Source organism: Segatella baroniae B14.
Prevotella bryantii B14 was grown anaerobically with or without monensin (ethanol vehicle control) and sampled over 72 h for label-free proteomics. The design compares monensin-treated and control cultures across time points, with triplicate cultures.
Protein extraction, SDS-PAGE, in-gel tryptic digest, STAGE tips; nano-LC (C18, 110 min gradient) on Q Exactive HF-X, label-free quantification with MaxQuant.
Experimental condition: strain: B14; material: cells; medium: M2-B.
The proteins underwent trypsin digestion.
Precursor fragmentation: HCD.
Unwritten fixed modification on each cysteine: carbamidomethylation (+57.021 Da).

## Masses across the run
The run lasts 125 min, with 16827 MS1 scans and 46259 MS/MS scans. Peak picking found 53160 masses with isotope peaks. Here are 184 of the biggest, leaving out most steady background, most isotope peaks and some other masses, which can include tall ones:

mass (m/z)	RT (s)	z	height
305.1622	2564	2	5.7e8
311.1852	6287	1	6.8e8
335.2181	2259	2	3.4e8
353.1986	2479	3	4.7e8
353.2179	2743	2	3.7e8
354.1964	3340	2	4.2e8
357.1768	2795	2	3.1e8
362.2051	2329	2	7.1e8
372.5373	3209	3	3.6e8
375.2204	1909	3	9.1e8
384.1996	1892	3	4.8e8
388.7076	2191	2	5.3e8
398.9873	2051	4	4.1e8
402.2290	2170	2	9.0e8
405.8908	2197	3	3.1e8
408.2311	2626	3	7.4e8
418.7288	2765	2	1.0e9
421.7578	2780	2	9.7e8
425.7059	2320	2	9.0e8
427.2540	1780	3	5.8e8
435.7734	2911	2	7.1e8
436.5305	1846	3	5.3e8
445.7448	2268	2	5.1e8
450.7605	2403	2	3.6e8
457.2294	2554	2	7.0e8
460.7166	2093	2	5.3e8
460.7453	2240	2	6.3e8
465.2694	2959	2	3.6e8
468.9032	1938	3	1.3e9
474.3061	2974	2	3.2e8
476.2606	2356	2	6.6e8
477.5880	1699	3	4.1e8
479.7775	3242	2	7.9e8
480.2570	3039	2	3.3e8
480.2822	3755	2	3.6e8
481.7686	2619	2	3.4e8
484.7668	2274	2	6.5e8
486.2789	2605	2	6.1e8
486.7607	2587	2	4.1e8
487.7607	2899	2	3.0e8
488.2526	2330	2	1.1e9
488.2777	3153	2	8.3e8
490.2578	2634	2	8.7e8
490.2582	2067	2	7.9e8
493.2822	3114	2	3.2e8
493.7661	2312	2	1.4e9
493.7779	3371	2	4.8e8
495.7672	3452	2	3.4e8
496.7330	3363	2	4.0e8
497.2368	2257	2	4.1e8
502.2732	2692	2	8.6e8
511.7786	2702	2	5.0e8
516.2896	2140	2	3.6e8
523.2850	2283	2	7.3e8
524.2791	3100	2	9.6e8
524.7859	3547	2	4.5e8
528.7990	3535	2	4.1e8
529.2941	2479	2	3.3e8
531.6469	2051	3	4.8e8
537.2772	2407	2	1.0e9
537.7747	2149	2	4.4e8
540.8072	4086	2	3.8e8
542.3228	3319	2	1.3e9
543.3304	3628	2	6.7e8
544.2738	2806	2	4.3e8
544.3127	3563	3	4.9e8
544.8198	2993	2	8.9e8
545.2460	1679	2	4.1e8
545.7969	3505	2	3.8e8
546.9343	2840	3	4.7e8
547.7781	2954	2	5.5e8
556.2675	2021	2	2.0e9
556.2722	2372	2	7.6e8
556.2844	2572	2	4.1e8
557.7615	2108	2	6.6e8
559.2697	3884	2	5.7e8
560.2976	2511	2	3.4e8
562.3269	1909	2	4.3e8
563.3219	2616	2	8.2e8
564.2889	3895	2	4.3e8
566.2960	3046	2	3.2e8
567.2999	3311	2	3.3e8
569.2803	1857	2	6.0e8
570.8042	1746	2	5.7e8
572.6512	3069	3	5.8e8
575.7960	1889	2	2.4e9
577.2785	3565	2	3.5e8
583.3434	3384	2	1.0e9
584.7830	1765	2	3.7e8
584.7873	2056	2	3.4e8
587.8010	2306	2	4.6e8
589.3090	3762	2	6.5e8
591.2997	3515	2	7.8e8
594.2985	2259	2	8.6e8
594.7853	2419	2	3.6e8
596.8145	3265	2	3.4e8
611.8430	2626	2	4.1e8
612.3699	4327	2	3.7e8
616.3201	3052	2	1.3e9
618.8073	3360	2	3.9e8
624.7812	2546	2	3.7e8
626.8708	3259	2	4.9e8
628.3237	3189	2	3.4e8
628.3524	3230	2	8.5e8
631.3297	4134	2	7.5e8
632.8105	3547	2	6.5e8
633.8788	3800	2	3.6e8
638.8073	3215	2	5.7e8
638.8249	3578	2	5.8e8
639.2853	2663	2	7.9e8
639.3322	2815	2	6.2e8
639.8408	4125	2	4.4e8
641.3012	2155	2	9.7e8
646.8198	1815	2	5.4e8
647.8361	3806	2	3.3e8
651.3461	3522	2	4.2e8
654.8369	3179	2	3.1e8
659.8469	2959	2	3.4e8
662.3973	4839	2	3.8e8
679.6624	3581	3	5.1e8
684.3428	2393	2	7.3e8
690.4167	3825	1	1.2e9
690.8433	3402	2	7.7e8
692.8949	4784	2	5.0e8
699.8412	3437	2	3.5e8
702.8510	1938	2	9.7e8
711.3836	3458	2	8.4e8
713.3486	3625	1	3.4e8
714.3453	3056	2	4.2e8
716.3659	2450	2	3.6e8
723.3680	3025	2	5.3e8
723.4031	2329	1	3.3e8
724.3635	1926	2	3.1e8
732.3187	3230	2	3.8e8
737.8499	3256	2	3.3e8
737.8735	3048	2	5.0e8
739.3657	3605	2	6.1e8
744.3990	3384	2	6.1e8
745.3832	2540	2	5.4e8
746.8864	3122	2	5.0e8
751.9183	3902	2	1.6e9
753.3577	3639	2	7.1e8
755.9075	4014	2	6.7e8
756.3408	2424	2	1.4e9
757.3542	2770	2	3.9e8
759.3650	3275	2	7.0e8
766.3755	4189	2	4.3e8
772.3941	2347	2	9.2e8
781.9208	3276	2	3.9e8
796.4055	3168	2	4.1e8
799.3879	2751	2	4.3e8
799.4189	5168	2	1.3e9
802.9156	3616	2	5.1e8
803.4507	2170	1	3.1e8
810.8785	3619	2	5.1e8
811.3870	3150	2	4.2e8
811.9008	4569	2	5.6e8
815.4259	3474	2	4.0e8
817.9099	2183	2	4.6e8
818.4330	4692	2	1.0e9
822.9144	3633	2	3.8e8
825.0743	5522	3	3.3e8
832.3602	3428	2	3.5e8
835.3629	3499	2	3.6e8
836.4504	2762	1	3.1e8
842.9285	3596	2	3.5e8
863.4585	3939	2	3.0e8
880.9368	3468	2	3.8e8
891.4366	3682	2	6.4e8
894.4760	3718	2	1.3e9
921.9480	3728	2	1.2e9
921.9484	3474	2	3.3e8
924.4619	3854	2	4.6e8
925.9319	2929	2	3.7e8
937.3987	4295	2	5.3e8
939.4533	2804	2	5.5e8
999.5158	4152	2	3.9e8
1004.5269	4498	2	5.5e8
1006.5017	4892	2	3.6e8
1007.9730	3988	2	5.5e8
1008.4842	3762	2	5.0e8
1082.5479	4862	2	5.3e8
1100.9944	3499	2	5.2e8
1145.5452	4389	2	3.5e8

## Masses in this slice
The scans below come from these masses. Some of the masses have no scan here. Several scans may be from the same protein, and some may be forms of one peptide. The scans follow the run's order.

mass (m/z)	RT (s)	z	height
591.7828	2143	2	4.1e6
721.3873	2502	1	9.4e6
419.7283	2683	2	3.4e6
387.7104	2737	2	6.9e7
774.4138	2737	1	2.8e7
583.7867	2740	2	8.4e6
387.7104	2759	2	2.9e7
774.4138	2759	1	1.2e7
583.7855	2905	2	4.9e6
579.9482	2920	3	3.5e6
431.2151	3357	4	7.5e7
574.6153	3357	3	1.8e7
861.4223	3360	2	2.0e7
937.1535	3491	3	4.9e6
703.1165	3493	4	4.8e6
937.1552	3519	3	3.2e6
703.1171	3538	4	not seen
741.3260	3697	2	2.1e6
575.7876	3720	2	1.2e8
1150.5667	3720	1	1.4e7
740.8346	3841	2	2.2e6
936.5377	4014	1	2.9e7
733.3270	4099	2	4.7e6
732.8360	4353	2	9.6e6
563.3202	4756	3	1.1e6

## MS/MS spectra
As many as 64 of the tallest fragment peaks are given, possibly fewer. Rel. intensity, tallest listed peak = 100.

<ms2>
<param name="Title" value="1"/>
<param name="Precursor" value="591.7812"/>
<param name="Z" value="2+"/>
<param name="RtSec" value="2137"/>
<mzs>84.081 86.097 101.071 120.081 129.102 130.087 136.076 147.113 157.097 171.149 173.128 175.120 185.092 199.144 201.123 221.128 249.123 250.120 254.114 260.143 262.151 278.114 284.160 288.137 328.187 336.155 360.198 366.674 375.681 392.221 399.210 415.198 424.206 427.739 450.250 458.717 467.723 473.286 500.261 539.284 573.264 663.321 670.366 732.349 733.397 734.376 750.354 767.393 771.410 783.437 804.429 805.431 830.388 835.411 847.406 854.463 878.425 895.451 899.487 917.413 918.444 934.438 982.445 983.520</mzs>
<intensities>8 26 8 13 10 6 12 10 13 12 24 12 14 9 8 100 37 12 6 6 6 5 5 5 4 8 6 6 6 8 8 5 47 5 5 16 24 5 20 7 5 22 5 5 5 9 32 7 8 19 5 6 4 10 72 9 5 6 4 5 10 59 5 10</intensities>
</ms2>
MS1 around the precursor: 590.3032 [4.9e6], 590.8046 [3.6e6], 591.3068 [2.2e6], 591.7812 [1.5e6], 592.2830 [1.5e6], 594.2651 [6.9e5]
Assignments: immonium L/I 86.097, a2 173.128, y1 175.120, b2 201.123, b3-CH4SO 284.160, y3 360.198, y4 473.286, y6-CH4SO 670.366, y7-CH4SO 771.410, y7 835.411, y8-CH4SO 918.444, y8 982.445
Candidates, best first:
1. SIM[Oxidation]TNM[Oxidation]LNAR, probability 90%

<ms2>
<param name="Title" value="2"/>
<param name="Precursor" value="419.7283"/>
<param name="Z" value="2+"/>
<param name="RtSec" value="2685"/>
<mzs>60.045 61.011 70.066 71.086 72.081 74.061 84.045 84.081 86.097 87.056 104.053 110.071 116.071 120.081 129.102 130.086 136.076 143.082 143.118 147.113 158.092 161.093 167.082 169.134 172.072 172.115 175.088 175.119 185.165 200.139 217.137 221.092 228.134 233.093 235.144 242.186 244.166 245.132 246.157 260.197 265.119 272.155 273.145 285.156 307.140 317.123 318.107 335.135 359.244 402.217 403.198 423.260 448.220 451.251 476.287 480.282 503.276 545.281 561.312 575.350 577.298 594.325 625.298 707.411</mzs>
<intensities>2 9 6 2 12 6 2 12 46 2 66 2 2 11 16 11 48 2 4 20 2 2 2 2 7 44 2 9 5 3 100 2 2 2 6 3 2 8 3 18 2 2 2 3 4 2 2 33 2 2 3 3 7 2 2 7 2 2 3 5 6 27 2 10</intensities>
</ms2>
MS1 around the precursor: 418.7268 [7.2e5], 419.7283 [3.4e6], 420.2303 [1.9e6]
Assignments: immonium K-NH3 84.081, immonium L/I 86.097, immonium N 87.056, immonium M 104.053, y1-H2O 129.102, y1-NH3 130.086, immonium Y 136.076, y1 147.113, int(NG) 172.072, int(IN-CO) 200.139, a2 217.137, int(GY) 221.092, int(IN) 228.134, y2-H2O 242.186, b2 245.132, y2 260.197, int(ING) 285.156, int(NGY) 335.135, y3 423.260, int(INGY) 448.220, y4 480.282, y5-NH3 577.298, y5 594.325, y6 707.411
Candidates, best first:
1. MINGYIK, probability 99%

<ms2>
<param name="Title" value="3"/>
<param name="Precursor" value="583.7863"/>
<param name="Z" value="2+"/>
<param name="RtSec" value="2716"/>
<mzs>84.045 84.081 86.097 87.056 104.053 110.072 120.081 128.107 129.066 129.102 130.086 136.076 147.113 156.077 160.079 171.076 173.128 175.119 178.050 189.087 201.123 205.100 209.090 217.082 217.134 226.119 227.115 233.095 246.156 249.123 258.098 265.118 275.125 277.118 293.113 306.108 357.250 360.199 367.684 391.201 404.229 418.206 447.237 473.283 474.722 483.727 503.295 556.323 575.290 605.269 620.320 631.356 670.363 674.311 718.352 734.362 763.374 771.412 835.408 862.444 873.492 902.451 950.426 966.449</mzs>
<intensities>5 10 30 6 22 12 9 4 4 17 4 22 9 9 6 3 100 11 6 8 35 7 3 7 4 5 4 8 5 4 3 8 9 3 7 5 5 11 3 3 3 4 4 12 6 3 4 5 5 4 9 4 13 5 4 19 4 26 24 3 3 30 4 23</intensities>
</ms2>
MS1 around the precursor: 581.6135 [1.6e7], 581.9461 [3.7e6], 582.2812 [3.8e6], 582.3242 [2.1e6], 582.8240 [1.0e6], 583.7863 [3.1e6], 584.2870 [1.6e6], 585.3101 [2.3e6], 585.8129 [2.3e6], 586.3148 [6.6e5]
Compared with scan 1, the neutral mass is about 15.99 Da lighter. Recurring here: scan 1's b2, y1, y3, y4 and y7. Moved by the same mass: scan 1's y8 to 966.449.
Assignments: immonium L/I 86.097, immonium N 87.056, immonium M 104.053, a2 173.128, y1 175.119, b2 201.123, int(MT-CO) 205.100, int(MT) 233.095, y2 246.156, y3 360.199, y6^2+ 367.684, y7^2+ 418.206, y4 473.283, y8-H2O^2+ 474.722, y8^2+ 483.727, y5-CH4SO 556.323, y5 620.320, y6-CH4SO 670.363, y6 734.362, y7-CH4SO 771.412, y7 835.408, y8-CH4SO 902.451, y8 966.449
Candidates, best first:
1. SIMTNM[Oxidation]LNAR, probability 99%

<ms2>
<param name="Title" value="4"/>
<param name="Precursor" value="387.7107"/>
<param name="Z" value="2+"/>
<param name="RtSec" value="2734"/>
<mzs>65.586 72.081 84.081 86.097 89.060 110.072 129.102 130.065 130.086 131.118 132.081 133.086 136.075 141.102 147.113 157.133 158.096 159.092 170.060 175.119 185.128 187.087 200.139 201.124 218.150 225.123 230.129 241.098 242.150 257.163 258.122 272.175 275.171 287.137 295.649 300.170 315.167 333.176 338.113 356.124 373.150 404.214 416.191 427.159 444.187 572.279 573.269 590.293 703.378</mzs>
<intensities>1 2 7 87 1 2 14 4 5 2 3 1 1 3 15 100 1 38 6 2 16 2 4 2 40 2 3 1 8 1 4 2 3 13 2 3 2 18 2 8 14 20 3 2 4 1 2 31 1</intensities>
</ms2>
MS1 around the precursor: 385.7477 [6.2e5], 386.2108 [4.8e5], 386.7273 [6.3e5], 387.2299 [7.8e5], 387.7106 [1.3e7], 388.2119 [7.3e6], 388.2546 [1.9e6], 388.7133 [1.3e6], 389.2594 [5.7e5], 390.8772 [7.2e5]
Assignments: immonium K-NH3 84.081, immonium L/I 86.097, y1-H2O 129.102, y1-NH3 130.086, y1 147.113, a2 157.133, immonium W 159.092, b2 185.128, y2-H2O 200.139, y2-NH3 201.124, y2 218.150, int(WA-CO) 230.129, int(WA) 258.122, int(LW-CO) 272.175, y5-NH3^2+ 287.137, y5^2+ 295.649, int(LW) 300.170, y3-H2O 315.167, y3 333.176, int(WAD) 373.150, y4 404.214, int(WADA) 444.187, y5-H2O 572.279, y5-NH3 573.269, y5 590.293, y6 703.378
Candidates, best first:
1. ALWADAK, probability 99%

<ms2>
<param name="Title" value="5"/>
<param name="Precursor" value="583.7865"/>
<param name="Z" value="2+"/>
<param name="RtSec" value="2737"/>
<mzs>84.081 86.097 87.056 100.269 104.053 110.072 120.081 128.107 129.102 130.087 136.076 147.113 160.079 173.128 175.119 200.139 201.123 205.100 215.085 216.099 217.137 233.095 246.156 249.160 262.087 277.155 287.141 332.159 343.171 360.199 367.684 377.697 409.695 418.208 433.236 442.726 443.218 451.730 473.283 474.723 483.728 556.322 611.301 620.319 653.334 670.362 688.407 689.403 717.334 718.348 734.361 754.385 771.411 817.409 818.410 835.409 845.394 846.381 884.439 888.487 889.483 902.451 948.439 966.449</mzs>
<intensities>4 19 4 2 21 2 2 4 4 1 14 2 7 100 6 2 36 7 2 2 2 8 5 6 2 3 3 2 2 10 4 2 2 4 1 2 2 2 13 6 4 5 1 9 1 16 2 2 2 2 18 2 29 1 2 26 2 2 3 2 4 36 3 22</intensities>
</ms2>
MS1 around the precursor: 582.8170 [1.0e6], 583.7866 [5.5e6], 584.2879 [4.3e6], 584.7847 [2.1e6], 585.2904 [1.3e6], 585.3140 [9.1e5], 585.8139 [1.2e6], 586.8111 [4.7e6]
The same precursor as scan 3 and at about the same time. Recurring here: that scan's y4, y5, y6, y6^2+, y7, y7^2+, y8 and y8^2+.
Assignments: immonium L/I 86.097, immonium N 87.056, immonium M 104.053, a2 173.128, y1 175.119, b2 201.123, int(MT-CO) 205.100, int(MT-H2O) 215.085, int(TN) 216.099, int(MT) 233.095, y2 246.156, int(NM[Oxidation]) 262.087, y3-NH3 343.171, y3 360.199, y6^2+ 367.684, y7-NH3^2+ 409.695, y7^2+ 418.208, y8-CH4SO^2+ 451.730, y4 473.283, y8-H2O^2+ 474.723, y8^2+ 483.728, y5-CH4SO 556.322, y5 620.319, y6-CH4SO 670.362, y6-NH3 717.334, y6 734.361, y7-CH4SO 771.411, y7 835.409, y8-CH4SO 902.451, y8-H2O 948.439, y8 966.449
Candidates, best first:
1. SIMTNM[Oxidation]LNAR, probability 99%

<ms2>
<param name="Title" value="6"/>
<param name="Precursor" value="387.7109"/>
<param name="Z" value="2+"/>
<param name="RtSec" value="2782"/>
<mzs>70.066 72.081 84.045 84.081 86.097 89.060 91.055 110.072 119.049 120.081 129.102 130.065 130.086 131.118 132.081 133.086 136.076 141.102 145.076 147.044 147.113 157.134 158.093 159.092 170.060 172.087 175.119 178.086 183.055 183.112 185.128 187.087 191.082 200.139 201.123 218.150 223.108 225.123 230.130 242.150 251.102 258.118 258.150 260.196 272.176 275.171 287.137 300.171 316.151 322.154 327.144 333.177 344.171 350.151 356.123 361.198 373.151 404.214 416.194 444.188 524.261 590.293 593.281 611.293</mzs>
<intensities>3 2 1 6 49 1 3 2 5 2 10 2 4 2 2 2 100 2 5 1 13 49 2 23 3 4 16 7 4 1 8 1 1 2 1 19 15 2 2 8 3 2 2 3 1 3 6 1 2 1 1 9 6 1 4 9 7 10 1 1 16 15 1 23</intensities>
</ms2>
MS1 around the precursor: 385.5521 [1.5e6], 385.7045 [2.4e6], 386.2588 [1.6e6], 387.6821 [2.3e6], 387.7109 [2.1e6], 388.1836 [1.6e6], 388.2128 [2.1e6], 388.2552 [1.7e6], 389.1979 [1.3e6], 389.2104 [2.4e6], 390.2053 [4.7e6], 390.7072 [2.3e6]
The same precursor as scan 4. Shared peaks include that scan's b2, y1, y2, y3, y4 and y5.
Assignments: immonium K-NH3 84.081, immonium L/I 86.097, y1-H2O 129.102, y1-NH3 130.086, y1 147.113, a2 157.134, immonium W 159.092, b2 185.128, y2-H2O 200.139, y2-NH3 201.123, y2 218.150, int(LW-CO) 272.176, y5-NH3^2+ 287.137, int(LW) 300.171, y3-NH3 316.151, y3 333.177, int(WAD) 373.151, y4 404.214, int(WADA) 444.188, y5 590.293
Candidates, best first:
1. ALWADAK, probability 99%

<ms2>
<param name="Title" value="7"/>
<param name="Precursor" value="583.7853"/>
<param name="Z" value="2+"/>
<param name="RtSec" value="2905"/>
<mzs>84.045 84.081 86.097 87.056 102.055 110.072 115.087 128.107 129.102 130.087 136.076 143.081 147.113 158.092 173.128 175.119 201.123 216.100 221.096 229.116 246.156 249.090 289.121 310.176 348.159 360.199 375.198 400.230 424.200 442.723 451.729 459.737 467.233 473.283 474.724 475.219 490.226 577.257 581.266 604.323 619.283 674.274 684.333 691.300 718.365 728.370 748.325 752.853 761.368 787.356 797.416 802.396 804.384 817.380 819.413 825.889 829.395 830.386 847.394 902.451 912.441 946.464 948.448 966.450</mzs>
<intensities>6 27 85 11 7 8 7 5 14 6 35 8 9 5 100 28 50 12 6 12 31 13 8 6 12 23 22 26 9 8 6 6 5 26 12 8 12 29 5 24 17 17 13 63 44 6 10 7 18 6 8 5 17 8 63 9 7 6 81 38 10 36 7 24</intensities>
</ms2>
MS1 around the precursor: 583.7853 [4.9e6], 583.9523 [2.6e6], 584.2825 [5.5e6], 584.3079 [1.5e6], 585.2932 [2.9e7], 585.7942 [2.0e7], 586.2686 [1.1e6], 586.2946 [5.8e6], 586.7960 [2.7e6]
The same precursor as scan 3, but 3 min later. A modification may sit on another residue here, which would move the fragments between the two sites. The peaks in common include that scan's b2, y1, y2, y3, y4 and y8.
Assignments: immonium L/I 86.097, immonium N 87.056, y1-NH3 158.092, a2 173.128, y1 175.119, b2 201.123, int(TN) 216.100, int(M[Oxidation]T-CO) 221.096, y2 246.156, int(M[Oxidation]T) 249.090, b3 348.159, y3 360.199, y4 473.283, y8-H2O^2+ 474.724, y8-NH3^2+ 475.219, y5 604.323, y6 718.365, y7 819.413, y8-CH4SO 902.451, y8 966.450
Candidates, best first:
1. SIM[Oxidation]TNMLNAR, probability 99%
Another precursor seems to contribute: VESRPYDVLNSDEAR (3+, m/z 583.95): b2 229.116, y3 375.198, y4 490.226, y5 577.257, y6 691.300, y7 804.384, b7 847.394, b8 946.464

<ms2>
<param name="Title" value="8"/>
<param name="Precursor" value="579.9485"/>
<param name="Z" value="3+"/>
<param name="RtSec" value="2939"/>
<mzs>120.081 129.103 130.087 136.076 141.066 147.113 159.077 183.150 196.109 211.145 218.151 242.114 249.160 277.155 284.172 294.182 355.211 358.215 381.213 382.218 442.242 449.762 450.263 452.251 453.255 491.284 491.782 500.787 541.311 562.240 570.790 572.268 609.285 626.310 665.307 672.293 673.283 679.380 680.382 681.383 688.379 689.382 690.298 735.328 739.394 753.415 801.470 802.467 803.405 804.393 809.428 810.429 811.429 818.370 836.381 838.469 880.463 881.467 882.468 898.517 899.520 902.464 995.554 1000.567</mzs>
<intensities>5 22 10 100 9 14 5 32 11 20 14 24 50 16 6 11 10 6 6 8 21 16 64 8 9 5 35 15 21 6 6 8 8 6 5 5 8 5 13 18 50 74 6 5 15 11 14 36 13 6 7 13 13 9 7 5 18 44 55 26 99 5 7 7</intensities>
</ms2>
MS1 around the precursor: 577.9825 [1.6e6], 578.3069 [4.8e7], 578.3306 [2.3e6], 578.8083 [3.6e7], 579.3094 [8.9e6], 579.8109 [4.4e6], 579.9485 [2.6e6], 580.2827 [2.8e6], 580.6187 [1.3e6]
Assignments: y1-H2O 129.103, y1-NH3 130.087, immonium Y 136.076, y1 147.113, b4-H2O^2+ 242.114, y2 284.172, y4 562.240, b5 572.268, y5-CH4SO 626.310, y5-NH3 673.283, y5 690.298, b6 735.328, y6-CH4SO 739.394, y6 803.405, b7-H2O 818.370, b7 836.381, y7 902.464
Candidates, best first:
1. DKEQAYTVIQMM[Oxidation]HK, probability 60%
2. DKEQAYTVIQM[Oxidation]MHK, probability 40%

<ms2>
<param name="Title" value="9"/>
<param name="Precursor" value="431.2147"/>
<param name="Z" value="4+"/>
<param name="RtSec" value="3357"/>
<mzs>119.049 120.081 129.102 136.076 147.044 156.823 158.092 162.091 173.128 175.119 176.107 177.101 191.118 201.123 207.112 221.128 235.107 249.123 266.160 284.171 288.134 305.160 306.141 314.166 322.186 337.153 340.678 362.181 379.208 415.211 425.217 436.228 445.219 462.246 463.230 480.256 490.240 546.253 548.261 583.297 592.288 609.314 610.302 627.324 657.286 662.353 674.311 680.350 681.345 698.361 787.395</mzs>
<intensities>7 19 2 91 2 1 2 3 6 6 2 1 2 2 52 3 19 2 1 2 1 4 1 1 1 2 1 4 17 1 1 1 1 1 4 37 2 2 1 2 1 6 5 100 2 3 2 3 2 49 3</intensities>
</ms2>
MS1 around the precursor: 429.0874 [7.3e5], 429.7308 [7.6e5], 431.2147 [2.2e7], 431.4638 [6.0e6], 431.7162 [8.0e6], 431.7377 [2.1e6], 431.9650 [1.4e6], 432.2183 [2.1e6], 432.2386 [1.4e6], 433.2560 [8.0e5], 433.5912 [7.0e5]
Assignments: y1-H2O 129.102, immonium Y 136.076, y2-H2O 266.160, y2 284.171, y3 415.211, y4 546.253, y5-NH3 657.286, y5 674.311, y6 787.395
Candidates, best first:
1. DKEQAYTVIQMMHK, probability 90%

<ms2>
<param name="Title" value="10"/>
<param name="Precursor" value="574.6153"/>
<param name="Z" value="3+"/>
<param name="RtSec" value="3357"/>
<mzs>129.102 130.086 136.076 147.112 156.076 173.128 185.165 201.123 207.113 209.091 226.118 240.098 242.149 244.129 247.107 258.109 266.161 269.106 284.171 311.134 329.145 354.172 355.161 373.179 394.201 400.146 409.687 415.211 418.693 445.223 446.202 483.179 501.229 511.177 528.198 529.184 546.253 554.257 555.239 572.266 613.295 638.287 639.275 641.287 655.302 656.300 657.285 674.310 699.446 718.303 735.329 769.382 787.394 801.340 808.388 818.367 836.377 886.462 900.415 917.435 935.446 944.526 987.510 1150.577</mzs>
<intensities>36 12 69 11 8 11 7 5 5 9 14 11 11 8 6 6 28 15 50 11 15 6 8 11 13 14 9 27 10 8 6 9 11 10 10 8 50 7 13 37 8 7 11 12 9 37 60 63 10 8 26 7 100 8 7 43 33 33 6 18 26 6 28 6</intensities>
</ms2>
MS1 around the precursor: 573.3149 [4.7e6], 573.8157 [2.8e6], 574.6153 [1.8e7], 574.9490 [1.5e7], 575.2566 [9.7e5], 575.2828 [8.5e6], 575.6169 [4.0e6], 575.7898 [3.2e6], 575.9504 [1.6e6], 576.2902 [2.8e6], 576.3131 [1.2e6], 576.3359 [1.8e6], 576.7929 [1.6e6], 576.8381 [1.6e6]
Same neutral mass as scan 9, at another charge and at about the same time. The peaks in common include that scan's y2, y3, y4, y5 and y6.
Assignments: y1-H2O 129.102, y1-NH3 130.086, immonium Y 136.076, y1 147.112, int(TV-CO) 173.128, int(TV) 201.123, b2-H2O 226.118, int(EQ-H2O) 240.098, int(IQ) 242.149, b2 244.129, int(EQ) 258.109, y2-H2O 266.161, int(MH) 269.106, y2 284.171, y5-NH3^2+ 329.145, b3-H2O 355.161, y6^2+ 394.201, int(MMH) 400.146, b7-H2O^2+ 409.687, y3 415.211, b7^2+ 418.693, b4 501.229, y4 546.253, b5-H2O 554.257, b5-NH3 555.239, b5 572.266, y5-NH3 657.285, y5 674.310, b6-NH3 718.303, b6 735.329, y6 787.394, a7 808.388, b7-H2O 818.367, b7 836.377, y7 886.462, b8-H2O 917.435, b8 935.446, y8 987.510, y9 1150.577
Candidates, best first:
1. DKEQAYTVIQMMHK, probability 99%

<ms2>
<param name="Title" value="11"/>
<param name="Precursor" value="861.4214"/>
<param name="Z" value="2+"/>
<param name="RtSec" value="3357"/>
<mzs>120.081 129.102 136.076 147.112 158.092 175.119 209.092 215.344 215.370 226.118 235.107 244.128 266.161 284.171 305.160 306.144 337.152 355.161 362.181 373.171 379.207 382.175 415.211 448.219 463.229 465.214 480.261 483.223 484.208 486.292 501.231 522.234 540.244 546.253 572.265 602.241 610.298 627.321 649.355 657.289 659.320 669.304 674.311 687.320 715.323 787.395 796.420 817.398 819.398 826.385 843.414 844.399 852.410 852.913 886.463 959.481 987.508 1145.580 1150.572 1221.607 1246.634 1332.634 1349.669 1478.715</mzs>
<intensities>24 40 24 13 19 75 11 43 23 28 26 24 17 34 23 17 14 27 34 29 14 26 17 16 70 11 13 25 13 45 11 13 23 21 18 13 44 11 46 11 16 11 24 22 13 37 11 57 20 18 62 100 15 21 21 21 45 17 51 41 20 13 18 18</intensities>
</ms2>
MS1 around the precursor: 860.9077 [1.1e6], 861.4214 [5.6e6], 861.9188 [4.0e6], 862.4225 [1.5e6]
Same neutral mass as scan 9, in a different charge state and at about the same time. Recurring here: scan 9's y2, y3, y4, y5 and y6.
Assignments: y1-H2O 129.102, immonium Y 136.076, y1 147.112, b2-H2O 226.118, b2 244.128, y2-H2O 266.161, y2 284.171, b3-H2O 355.161, b3 373.171, y3 415.211, b4-H2O 483.223, b4 501.231, y4 546.253, b5 572.265, y5-NH3 657.289, y5 674.311, y6 787.395, parent-H2O^2+ 852.410, parent-NH3^2+ 852.913, y7 886.463, y8 987.508, y9 1150.572, y10 1221.607, y11-NH3 1332.634, y11 1349.669, y12 1478.715
Candidates, best first:
1. DKEQAYTVIQMMHK, probability 99%

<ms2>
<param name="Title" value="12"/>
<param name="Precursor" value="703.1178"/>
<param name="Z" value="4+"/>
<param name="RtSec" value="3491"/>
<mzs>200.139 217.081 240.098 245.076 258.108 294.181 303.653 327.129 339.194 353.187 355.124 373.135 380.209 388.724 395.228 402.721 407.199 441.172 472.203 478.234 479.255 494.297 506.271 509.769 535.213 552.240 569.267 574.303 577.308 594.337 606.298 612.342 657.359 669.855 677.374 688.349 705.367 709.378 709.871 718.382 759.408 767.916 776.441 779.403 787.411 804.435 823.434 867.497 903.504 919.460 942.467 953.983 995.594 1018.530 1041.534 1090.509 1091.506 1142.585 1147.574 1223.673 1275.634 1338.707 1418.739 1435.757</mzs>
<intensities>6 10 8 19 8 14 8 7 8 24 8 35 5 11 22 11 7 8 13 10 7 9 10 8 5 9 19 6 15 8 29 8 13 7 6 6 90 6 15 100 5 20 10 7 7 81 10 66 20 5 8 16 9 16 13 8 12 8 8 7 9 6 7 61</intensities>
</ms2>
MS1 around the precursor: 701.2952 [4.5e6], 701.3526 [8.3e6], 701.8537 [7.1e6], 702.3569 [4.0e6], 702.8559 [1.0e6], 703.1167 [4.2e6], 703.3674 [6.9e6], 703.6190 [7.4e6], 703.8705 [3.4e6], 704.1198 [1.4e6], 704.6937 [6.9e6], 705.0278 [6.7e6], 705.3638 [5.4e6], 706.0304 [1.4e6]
Assignments: int(DE-CO) 217.081, int(EQ-H2O) 240.098, int(DE) 245.076, int(EQ) 258.108, y2 294.181, int(PDN) 327.129, b7^2+ 353.187, int(DEQ-H2O) 355.124, int(DEQ) 373.135, y3 395.228, b8^2+ 402.721, int(PDNN) 441.172, int(VDEQ) 472.203, y12^3+ 479.255, y4 494.297, b5 506.271, b10^2+ 509.769, int(PDNNK) 569.267, b6 577.308, int(PTHAAQ) 606.298, y10^2+ 612.342, y5 657.359, y11^2+ 669.855, a7 677.374, b7 705.367, y12-H2O^2+ 709.378, y12-NH3^2+ 709.871, y12^2+ 718.382, y13-NH3^2+ 759.408, y13^2+ 767.916, a8 776.441, b8-NH3 787.411, b8 804.435, y14-NH3^2+ 823.434, y7 867.497, b9 903.504, y16^2+ 953.983, y8 995.594, b10 1018.530, b11 1147.574, y10 1223.673, b12 1275.634, y11 1338.707, y12-NH3 1418.739, y12 1435.757
Candidates, best first:
1. VPTHAAQVVDEQVPDNNKPIYVTFK, probability 99%

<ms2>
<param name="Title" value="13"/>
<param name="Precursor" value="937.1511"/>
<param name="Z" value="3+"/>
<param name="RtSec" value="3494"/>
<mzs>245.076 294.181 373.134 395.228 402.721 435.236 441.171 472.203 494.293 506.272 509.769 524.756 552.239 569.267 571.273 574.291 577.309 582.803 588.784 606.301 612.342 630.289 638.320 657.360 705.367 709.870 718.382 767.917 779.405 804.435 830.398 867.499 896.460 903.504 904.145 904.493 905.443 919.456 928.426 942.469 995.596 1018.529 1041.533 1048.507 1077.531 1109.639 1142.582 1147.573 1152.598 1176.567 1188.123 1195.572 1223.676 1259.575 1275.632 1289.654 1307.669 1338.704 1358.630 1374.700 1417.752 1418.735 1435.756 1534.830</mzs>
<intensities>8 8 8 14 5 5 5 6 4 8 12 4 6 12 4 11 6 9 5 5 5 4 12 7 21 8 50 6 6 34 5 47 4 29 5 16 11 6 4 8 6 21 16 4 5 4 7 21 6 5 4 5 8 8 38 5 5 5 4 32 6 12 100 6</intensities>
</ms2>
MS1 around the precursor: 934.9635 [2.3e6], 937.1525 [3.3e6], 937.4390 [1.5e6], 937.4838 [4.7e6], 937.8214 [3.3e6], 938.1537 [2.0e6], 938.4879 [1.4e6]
Same neutral mass as scan 12, in a different charge state and at about the same time. Recurring here: scan 12's y7, y8, y10, y10^2+, y11, y12, y12^2+ and y13^2+.
Assignments: int(DE) 245.076, y2 294.181, int(DEQ) 373.134, y3 395.228, b8^2+ 402.721, b4 435.236, int(PDNN) 441.171, int(VDEQ) 472.203, y4 494.293, b5 506.272, b10^2+ 509.769, int(PDNNK) 569.267, b11^2+ 574.291, b6 577.309, int(PTHAAQ) 606.301, y10^2+ 612.342, b12^2+ 638.320, y5 657.360, b7 705.367, y12-NH3^2+ 709.870, y12^2+ 718.382, y13^2+ 767.917, b8 804.435, y7 867.499, y15^2+ 896.460, b9 903.504, y8 995.596, b10 1018.529, y9 1109.639, b11 1147.573, y20^2+ 1152.598, y21^2+ 1188.123, y10 1223.676, b12 1275.632, y11 1338.704, b13 1374.700, y12-H2O 1417.752, y12-NH3 1418.735, y12 1435.756, y13 1534.830
Candidates, best first:
1. VPTHAAQVVDEQVPDNNKPIYVTFK, probability 99%

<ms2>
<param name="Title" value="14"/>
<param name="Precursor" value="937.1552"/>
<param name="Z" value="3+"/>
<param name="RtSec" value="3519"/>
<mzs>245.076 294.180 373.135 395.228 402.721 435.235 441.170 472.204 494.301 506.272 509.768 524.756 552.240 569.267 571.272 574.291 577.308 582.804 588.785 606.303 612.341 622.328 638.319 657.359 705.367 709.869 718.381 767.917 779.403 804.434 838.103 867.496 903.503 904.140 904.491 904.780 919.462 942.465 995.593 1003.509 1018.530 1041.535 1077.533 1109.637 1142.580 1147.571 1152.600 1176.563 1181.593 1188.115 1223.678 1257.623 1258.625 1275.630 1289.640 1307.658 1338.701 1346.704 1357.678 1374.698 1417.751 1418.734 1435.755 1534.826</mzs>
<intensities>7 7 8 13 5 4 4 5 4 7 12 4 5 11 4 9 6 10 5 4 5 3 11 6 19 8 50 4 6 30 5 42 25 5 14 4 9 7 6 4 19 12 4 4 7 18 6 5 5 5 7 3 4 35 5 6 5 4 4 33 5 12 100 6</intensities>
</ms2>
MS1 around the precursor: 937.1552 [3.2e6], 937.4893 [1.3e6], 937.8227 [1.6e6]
The same neutral mass as scan 12, in a different charge state and at about the same time. The peaks in common include that scan's y7, y8, y10, y10^2+, y11, y12, y12^2+ and y13^2+.
Assignments: int(DE) 245.076, y2 294.180, int(DEQ) 373.135, y3 395.228, b8^2+ 402.721, b4 435.235, int(PDNN) 441.170, int(VDEQ) 472.204, y4 494.301, b5 506.272, b10^2+ 509.768, int(PDNNK) 569.267, b11^2+ 574.291, b6 577.308, int(PTHAAQ) 606.303, y10^2+ 612.341, b12^2+ 638.319, y5 657.359, b7 705.367, y12-NH3^2+ 709.869, y12^2+ 718.381, y13^2+ 767.917, b8 804.434, y22^3+ 838.103, y7 867.496, b9 903.503, y8 995.593, y17^2+ 1003.509, b10 1018.530, y9 1109.637, b11 1147.571, y20^2+ 1152.600, y21^2+ 1188.115, y10 1223.678, b12-H2O 1257.623, b12-H2O isotope 1258.625, b12 1275.630, y11 1338.701, a13 1346.704, b13-NH3 1357.678, b13 1374.698, y12-H2O 1417.751, y12-NH3 1418.734, y12 1435.755, y13 1534.826
Candidates, best first:
1. VPTHAAQVVDEQVPDNNKPIYVTFK, probability 99%

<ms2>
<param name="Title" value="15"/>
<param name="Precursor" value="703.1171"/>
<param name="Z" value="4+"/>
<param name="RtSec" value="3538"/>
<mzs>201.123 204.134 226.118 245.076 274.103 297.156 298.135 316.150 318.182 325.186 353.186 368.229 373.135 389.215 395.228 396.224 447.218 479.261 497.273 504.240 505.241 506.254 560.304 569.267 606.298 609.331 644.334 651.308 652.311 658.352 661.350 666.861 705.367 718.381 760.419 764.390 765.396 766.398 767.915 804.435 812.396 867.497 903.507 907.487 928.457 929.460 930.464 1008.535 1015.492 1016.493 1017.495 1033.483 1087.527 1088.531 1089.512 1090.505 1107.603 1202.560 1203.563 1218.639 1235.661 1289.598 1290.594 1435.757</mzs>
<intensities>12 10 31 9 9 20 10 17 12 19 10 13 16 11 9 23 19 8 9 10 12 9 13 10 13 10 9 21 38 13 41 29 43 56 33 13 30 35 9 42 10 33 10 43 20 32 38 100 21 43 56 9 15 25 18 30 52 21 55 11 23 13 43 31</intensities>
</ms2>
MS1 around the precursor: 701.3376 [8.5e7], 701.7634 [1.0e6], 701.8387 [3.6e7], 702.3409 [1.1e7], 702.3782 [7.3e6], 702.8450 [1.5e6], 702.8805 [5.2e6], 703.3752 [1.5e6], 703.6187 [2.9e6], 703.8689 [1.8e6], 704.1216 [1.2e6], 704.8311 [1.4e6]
The same precursor as scan 12. The peaks in common include scan 12's b8, b9, y3, y7, y12, y12^2+, y12^3+ and y13^2+.
Assignments: b7^2+ 353.186, y3 395.228, y12^3+ 479.261, b7 705.367, y12^2+ 718.381, y13^2+ 767.915, b8 804.435, y7 867.497, b9 903.507, y12 1435.757
Candidates, best first:
1. VPTHAAQVVDEQVPDNNKPIYVTFK, probability 90%
Another precursor seems to contribute: APQVTFVTIENGK (2+, m/z 702.38): y2 204.134, b3 297.156, b4 396.224, y4 447.218, b5 497.273, y5 560.304, y6 661.350, y7 760.419, y8 907.487, y9 1008.535, y10 1107.603, y11 1235.661

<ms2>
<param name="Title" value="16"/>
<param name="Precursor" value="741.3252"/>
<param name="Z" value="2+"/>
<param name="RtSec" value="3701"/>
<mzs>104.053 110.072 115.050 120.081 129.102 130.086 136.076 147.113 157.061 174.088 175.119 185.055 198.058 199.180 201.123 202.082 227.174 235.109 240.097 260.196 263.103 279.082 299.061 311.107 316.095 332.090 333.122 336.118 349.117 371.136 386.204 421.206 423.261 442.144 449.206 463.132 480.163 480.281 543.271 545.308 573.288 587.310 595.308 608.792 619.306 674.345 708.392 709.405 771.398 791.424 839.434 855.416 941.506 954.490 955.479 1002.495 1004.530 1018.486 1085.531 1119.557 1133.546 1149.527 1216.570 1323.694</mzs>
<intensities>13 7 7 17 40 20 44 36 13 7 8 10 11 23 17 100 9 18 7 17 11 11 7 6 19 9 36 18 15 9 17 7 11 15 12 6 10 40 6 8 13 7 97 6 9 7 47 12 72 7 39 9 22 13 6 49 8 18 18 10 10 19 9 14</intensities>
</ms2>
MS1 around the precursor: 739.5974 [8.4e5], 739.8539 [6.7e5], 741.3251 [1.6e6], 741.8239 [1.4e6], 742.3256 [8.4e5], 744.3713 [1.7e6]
Compared with scan 2, the neutral mass is about 643.19 Da heavier. Shared peaks include that scan's y1, y2, y3 and y4.
Assignments: immonium M 104.053, y1-H2O 129.102, y1-NH3 130.086, immonium Y 136.076, y1 147.113, a2 174.088, b2-NH3 185.055, b2 202.082, y2 260.196, int(MM[Oxidation]) 279.082, int(M[Oxidation]Y) 311.107, b3-NH3 316.095, b3 333.122, int(N[Deamidated]GY) 336.118, y3 423.261, int(MM[Oxidation]Y) 442.144, int(IN[Deamidated]GY) 449.206, b4-NH3 463.132, y4 480.281, y5 595.308, y6 708.392, y7 839.434, y8 1002.495, y9-CH4SO 1085.531, y9 1149.527, y10-CH4SO 1216.570
Candidates, best first:
1. SNMM[Oxidation]YMIN[Deamidated]GYIK, probability 90%
2. SNM[Oxidation]MYMIN[Deamidated]GYIK, probability 5%

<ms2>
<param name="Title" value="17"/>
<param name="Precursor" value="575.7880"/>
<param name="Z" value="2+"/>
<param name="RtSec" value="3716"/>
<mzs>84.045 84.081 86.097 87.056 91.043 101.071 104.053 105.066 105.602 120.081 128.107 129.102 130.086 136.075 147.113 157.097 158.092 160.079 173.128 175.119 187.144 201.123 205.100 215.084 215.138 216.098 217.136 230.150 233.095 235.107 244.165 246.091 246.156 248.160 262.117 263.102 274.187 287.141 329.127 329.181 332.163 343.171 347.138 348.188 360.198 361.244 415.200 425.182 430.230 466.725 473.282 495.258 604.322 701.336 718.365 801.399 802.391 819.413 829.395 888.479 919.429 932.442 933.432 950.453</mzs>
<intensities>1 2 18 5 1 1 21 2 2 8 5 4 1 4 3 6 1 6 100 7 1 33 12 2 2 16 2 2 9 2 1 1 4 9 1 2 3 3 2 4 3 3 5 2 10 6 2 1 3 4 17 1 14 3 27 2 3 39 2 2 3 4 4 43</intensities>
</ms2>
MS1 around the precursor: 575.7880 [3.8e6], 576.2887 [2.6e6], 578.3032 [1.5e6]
Relative to scan 7, this peptide measures about 15.99 Da lighter. Shared peaks include scan 7's b2, y1, y2, y3, y4, y5, y6 and y7. Moved by the same mass: scan 7's b3 to 332.163, y8 to 950.453.
Assignments: immonium L/I 86.097, immonium N 87.056, immonium M 104.053, y1-NH3 158.092, a2 173.128, y1 175.119, b2 201.123, int(MT-CO) 205.100, int(MT-H2O) 215.084, int(TN) 216.098, int(MT) 233.095, int(NM) 246.091, y2 246.156, int(MTN-H2O) 329.127, b3 332.163, y3-NH3 343.171, int(MTN) 347.138, y3 360.198, b4-H2O 415.200, y8-H2O^2+ 466.725, y4 473.282, y5 604.322, y6-NH3 701.336, y6 718.365, y7-H2O 801.399, y7-NH3 802.391, y7 819.413, y8-H2O 932.442, y8-NH3 933.432, y8 950.453
Candidates, best first:
1. SIMTNMLNAR, probability 99%

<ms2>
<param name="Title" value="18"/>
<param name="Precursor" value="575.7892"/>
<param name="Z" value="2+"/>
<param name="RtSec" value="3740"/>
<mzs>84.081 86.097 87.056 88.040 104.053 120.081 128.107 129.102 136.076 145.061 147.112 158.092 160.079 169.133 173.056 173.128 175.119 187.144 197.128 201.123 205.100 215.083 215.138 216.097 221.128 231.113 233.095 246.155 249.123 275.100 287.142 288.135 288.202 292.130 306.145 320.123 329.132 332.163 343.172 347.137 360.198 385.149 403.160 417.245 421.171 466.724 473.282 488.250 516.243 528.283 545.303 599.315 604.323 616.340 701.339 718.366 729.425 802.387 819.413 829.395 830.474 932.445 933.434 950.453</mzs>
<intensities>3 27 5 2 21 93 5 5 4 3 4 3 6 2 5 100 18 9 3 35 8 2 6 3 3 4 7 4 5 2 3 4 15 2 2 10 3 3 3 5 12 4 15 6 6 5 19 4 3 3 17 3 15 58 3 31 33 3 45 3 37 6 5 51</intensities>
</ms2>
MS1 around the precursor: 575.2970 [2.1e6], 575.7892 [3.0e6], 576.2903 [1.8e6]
The same precursor as scan 17 and at about the same time. Recurring here: scan 17's y1, y2, y3, y4, y5, y6, y7 and y8.
Assignments: immonium L/I 86.097, immonium N 87.056, immonium M 104.053, y1-NH3 158.092, a2 173.128, y1 175.119, b2 201.123, int(MT-CO) 205.100, int(MT-H2O) 215.083, int(TN) 216.097, int(MT) 233.095, y2 246.155, b3 332.163, y3-NH3 343.172, int(MTN) 347.137, y3 360.198, y8-H2O^2+ 466.724, y4 473.282, y5 604.323, y6-NH3 701.339, y6 718.366, y7-NH3 802.387, y7 819.413, y8-H2O 932.445, y8-NH3 933.434, y8 950.453
Candidates, best first:
1. SIMTNMLNAR, probability 99%

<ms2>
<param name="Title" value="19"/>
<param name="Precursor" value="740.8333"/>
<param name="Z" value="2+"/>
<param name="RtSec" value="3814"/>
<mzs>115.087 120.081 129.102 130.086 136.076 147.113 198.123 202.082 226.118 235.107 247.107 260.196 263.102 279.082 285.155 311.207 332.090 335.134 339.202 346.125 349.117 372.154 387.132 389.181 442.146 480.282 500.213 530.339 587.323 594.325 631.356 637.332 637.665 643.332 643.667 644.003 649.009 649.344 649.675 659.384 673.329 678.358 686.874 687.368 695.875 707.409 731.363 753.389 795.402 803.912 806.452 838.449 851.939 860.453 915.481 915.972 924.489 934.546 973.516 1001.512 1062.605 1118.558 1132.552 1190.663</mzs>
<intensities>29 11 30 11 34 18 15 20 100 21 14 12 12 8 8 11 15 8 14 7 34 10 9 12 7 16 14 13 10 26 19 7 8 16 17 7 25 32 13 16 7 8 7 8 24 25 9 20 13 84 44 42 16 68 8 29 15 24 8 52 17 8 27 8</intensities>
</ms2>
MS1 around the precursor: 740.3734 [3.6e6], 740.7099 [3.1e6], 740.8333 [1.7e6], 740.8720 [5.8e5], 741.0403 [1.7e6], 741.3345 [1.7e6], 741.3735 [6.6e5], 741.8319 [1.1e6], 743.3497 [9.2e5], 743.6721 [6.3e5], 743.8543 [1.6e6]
Against scan 16, this peptide measures about 0.98 Da lighter. The peaks in common include scan 16's b2, y1, y2 and y4. Moved by the same mass: that scan's y5 to 594.325, y6 to 707.409, y7 to 838.449, y8 to 1001.512.
Assignments: y1-H2O 129.102, y1-NH3 130.086, immonium Y 136.076, y1 147.113, b2 202.082, y2 260.196, int(ING) 285.155, b3-NH3 332.090, int(NGY) 335.134, b3 349.117, int(M[Oxidation]MY) 442.146, y4 480.282, y5 594.325, y6 707.409, y7 838.449, y8 1001.512, y9 1132.552
Candidates, best first:
1. SNM[Oxidation]MYMINGYIK, probability 99%

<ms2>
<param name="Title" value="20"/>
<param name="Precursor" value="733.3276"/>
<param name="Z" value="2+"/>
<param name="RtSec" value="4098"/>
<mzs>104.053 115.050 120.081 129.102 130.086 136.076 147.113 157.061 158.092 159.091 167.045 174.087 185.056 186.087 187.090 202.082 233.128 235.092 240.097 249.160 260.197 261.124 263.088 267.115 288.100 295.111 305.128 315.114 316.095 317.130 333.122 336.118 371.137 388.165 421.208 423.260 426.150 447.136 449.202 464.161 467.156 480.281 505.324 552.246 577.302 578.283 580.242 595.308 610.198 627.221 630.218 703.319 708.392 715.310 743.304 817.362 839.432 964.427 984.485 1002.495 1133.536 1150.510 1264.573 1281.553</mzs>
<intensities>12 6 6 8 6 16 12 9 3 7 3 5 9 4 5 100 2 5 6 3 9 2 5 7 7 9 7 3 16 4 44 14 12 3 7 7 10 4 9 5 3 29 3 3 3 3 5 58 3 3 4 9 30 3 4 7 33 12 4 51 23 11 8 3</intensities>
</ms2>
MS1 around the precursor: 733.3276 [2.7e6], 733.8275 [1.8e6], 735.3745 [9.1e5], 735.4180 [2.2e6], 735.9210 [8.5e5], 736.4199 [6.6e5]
Compared with scan 16, this peptide measures about 16.00 Da lighter. Recurring here: that scan's y1, y2, y3, y4, y5, y6, y7 and y8. Moved by the same mass: scan 16's y9 to 1133.536.
Assignments: immonium M 104.053, y1-H2O 129.102, y1-NH3 130.086, immonium Y 136.076, y1 147.113, a2 174.087, b2-NH3 185.056, b2 202.082, int(MM-CO) 235.092, y2 260.197, int(MM) 263.088, int(MY-CO) 267.115, int(MY) 295.111, a3 305.128, b3-H2O 315.114, b3-NH3 316.095, b3 333.122, int(N[Deamidated]GY) 336.118, y3 423.260, int(MMY) 426.150, b4-NH3 447.136, int(IN[Deamidated]GY) 449.202, b4 464.161, y4 480.281, y5-NH3 578.283, y5 595.308, b5-NH3 610.198, b5 627.221, y6 708.392, y7 839.432, y8 1002.495, y9 1133.536, y10 1264.573
Candidates, best first:
1. SNMMYMIN[Deamidated]GYIK, probability 99%

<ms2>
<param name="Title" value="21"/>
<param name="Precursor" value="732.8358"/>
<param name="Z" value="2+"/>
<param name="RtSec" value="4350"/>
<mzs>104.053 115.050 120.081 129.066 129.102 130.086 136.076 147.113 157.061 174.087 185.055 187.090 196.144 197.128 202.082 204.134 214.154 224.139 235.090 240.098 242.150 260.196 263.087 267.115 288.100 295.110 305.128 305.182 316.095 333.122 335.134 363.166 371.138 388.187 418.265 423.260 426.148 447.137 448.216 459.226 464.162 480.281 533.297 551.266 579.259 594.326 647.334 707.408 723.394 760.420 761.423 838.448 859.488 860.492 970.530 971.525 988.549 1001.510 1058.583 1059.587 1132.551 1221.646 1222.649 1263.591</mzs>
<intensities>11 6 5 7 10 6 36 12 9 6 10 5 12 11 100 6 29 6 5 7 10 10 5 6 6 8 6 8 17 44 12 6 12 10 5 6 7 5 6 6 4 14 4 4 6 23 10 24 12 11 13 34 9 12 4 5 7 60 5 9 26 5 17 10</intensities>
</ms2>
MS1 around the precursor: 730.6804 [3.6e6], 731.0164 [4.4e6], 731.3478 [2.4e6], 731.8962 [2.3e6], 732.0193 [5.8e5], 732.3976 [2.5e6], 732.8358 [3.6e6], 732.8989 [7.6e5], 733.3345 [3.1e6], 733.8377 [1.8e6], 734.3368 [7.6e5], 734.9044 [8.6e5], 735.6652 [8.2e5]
Compared with scan 20, this peptide measures about 0.98 Da lighter. The peaks in common include that scan's b2, b3, b4, y1, y2, y3 and y4. Moved by the same mass: that scan's y5 to 594.326, y6 to 707.408, y7 to 838.448, y8 to 1001.510, y9 to 1132.551.
Assignments: immonium M 104.053, y1-H2O 129.102, y1-NH3 130.086, immonium Y 136.076, y1 147.113, a2 174.087, b2-NH3 185.055, b2 202.082, y2 260.196, int(MM) 263.087, int(MY-CO) 267.115, int(MY) 295.110, a3 305.128, b3-NH3 316.095, b3 333.122, int(NGY) 335.134, y3 423.260, int(MMY) 426.148, b4-NH3 447.137, int(INGY) 448.216, b4 464.162, y4 480.281, y5 594.326, y6 707.408, y7 838.448, y8 1001.510, y9 1132.551, y10 1263.591
Candidates, best first:
1. SNMMYMINGYIK, probability 99%
Another precursor seems to contribute: QIYAQVINDLTGK (2+, m/z 731.90): y2 204.134, b2 242.150, y3 305.182, y4 418.265, y6 647.334, y7 760.420, y8 859.488, y10 1058.583, y11 1221.646

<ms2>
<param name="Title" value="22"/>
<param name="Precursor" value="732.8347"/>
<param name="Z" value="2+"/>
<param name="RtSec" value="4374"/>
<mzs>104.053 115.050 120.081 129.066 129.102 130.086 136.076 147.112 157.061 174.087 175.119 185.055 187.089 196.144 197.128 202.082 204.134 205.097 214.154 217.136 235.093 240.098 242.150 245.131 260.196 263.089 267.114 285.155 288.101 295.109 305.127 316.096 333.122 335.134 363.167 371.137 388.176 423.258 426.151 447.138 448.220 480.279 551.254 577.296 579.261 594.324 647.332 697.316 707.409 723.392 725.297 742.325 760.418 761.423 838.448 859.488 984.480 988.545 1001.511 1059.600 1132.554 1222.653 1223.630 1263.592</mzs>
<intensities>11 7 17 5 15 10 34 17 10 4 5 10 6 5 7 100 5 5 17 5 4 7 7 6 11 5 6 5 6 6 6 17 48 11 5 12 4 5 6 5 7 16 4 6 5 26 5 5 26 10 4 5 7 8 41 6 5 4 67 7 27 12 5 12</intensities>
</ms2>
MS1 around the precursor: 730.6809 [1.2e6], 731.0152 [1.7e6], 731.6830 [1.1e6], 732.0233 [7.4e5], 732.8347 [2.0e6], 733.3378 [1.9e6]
Same precursor as scan 21 and at about the same time. Recurring here: that scan's y3, y4, y5, y6, y7, y8, y9 and y10.
Assignments: immonium M 104.053, y1-H2O 129.102, y1-NH3 130.086, immonium Y 136.076, y1 147.112, a2 174.087, b2-NH3 185.055, b2 202.082, int(MI-CO) 217.136, int(MM-CO) 235.093, int(MI) 245.131, y2 260.196, int(MM) 263.089, int(MY-CO) 267.114, int(ING) 285.155, int(MY) 295.109, a3 305.127, b3-NH3 316.096, b3 333.122, int(NGY) 335.134, y3 423.258, int(MMY) 426.151, b4-NH3 447.138, int(INGY) 448.220, y4 480.279, y5-NH3 577.296, y5 594.324, y6 707.409, y7 838.448, y8-NH3 984.480, y8 1001.511, y9 1132.554, y10 1263.592
Candidates, best first:
1. SNMMYMINGYIK, probability 99%

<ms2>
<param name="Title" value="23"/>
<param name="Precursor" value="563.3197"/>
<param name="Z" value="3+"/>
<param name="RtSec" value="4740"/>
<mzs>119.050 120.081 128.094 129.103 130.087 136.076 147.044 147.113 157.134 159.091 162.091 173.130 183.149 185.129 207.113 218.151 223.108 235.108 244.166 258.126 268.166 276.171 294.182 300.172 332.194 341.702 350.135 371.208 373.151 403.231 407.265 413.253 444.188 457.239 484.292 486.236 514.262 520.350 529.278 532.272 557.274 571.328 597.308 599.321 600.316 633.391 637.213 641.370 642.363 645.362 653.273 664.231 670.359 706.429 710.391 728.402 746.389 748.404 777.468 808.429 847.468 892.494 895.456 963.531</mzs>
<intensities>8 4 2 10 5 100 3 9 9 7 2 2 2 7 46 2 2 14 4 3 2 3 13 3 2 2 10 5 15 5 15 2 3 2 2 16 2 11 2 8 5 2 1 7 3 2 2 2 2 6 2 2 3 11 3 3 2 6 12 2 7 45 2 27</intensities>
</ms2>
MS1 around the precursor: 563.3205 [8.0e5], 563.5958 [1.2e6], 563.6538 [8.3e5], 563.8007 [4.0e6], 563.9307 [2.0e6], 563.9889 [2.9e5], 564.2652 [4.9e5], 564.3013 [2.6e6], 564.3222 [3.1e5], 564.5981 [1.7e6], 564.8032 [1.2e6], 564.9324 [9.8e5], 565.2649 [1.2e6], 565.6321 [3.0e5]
Assignments: immonium F 120.081, y1-H2O 129.103, y1-NH3 130.087, y1 147.113, a2 183.149, y2 244.166, b6 641.370, b7-H2O 710.391, b7 728.402, y6 748.404, y7 847.468
Candidates, best first:
1. LPIGLM[Oxidation]SIVDNFKPK, probability 90%
Another precursor seems to contribute: YADAWLLFK (2+, m/z 563.80): b2 235.108, y2 294.182, b3 350.135, y3 407.265, y4 520.350, y5 706.429, y6 777.468, y7 892.494, y8 963.531

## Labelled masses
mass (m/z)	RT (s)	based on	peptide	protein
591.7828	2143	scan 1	SIM[Oxidation]TNM[Oxidation]LNAR	Peptidase, M16 family (D8DZ96)
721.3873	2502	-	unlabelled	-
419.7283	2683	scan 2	MINGYIK	Peptidase, M16 family (D8DZ96)
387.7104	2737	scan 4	ALWADAK	Peptidase, M16 family (D8DZ96)
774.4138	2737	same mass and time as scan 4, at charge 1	ALWADAK	Peptidase, M16 family (D8DZ96)
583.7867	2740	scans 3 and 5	SIMTNM[Oxidation]LNAR	Peptidase, M16 family (D8DZ96)
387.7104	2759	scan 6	ALWADAK	Peptidase, M16 family (D8DZ96)
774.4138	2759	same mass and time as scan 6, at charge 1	ALWADAK	Peptidase, M16 family (D8DZ96)
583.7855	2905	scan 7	SIM[Oxidation]TNMLNAR	Peptidase, M16 family (D8DZ96)
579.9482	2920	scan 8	DKEQAYTVIQMM[Oxidation]HK (site uncertain)	Peptidase, M16 family (D8DZ96)
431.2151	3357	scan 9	DKEQAYTVIQMMHK	Peptidase, M16 family (D8DZ96)
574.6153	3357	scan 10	DKEQAYTVIQMMHK	Peptidase, M16 family (D8DZ96)
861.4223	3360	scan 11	DKEQAYTVIQMMHK	Peptidase, M16 family (D8DZ96)
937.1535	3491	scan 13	VPTHAAQVVDEQVPDNNKPIYVTFK	Peptidase, M16 family (D8DZ96)
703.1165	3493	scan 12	VPTHAAQVVDEQVPDNNKPIYVTFK	Peptidase, M16 family (D8DZ96)
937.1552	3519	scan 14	VPTHAAQVVDEQVPDNNKPIYVTFK	Peptidase, M16 family (D8DZ96)
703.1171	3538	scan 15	VPTHAAQVVDEQVPDNNKPIYVTFK	Peptidase, M16 family (D8DZ96)
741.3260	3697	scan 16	SNMM[Oxidation]YMIN[Deamidated]GYIK (site uncertain)	Peptidase, M16 family (D8DZ96)
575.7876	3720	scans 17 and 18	SIMTNMLNAR	Peptidase, M16 family (D8DZ96)
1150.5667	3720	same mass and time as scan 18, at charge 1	SIMTNMLNAR	Peptidase, M16 family (D8DZ96)
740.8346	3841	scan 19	SNM[Oxidation]MYMINGYIK	Peptidase, M16 family (D8DZ96)
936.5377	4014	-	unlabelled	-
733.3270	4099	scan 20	SNMMYMIN[Deamidated]GYIK	Peptidase, M16 family (D8DZ96)
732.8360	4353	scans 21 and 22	SNMMYMINGYIK	Peptidase, M16 family (D8DZ96)
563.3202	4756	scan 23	LPIGLM[Oxidation]SIVDNFKPK	Peptidase, M16 family (D8DZ96)

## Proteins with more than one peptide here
- Scans 1, 2, 3, 4, 5, 6, 7, 8, 9, 10, 11, 12, 13, 14, 15, 16, 17, 18, 19, 20, 21, 22 and 23: 7 peptides of Peptidase, M16 family (PBR_1208, D8DZ96, Segatella baroniae). These scans cover residues 195-209, 243-288 and 298-319 of its 942 residues.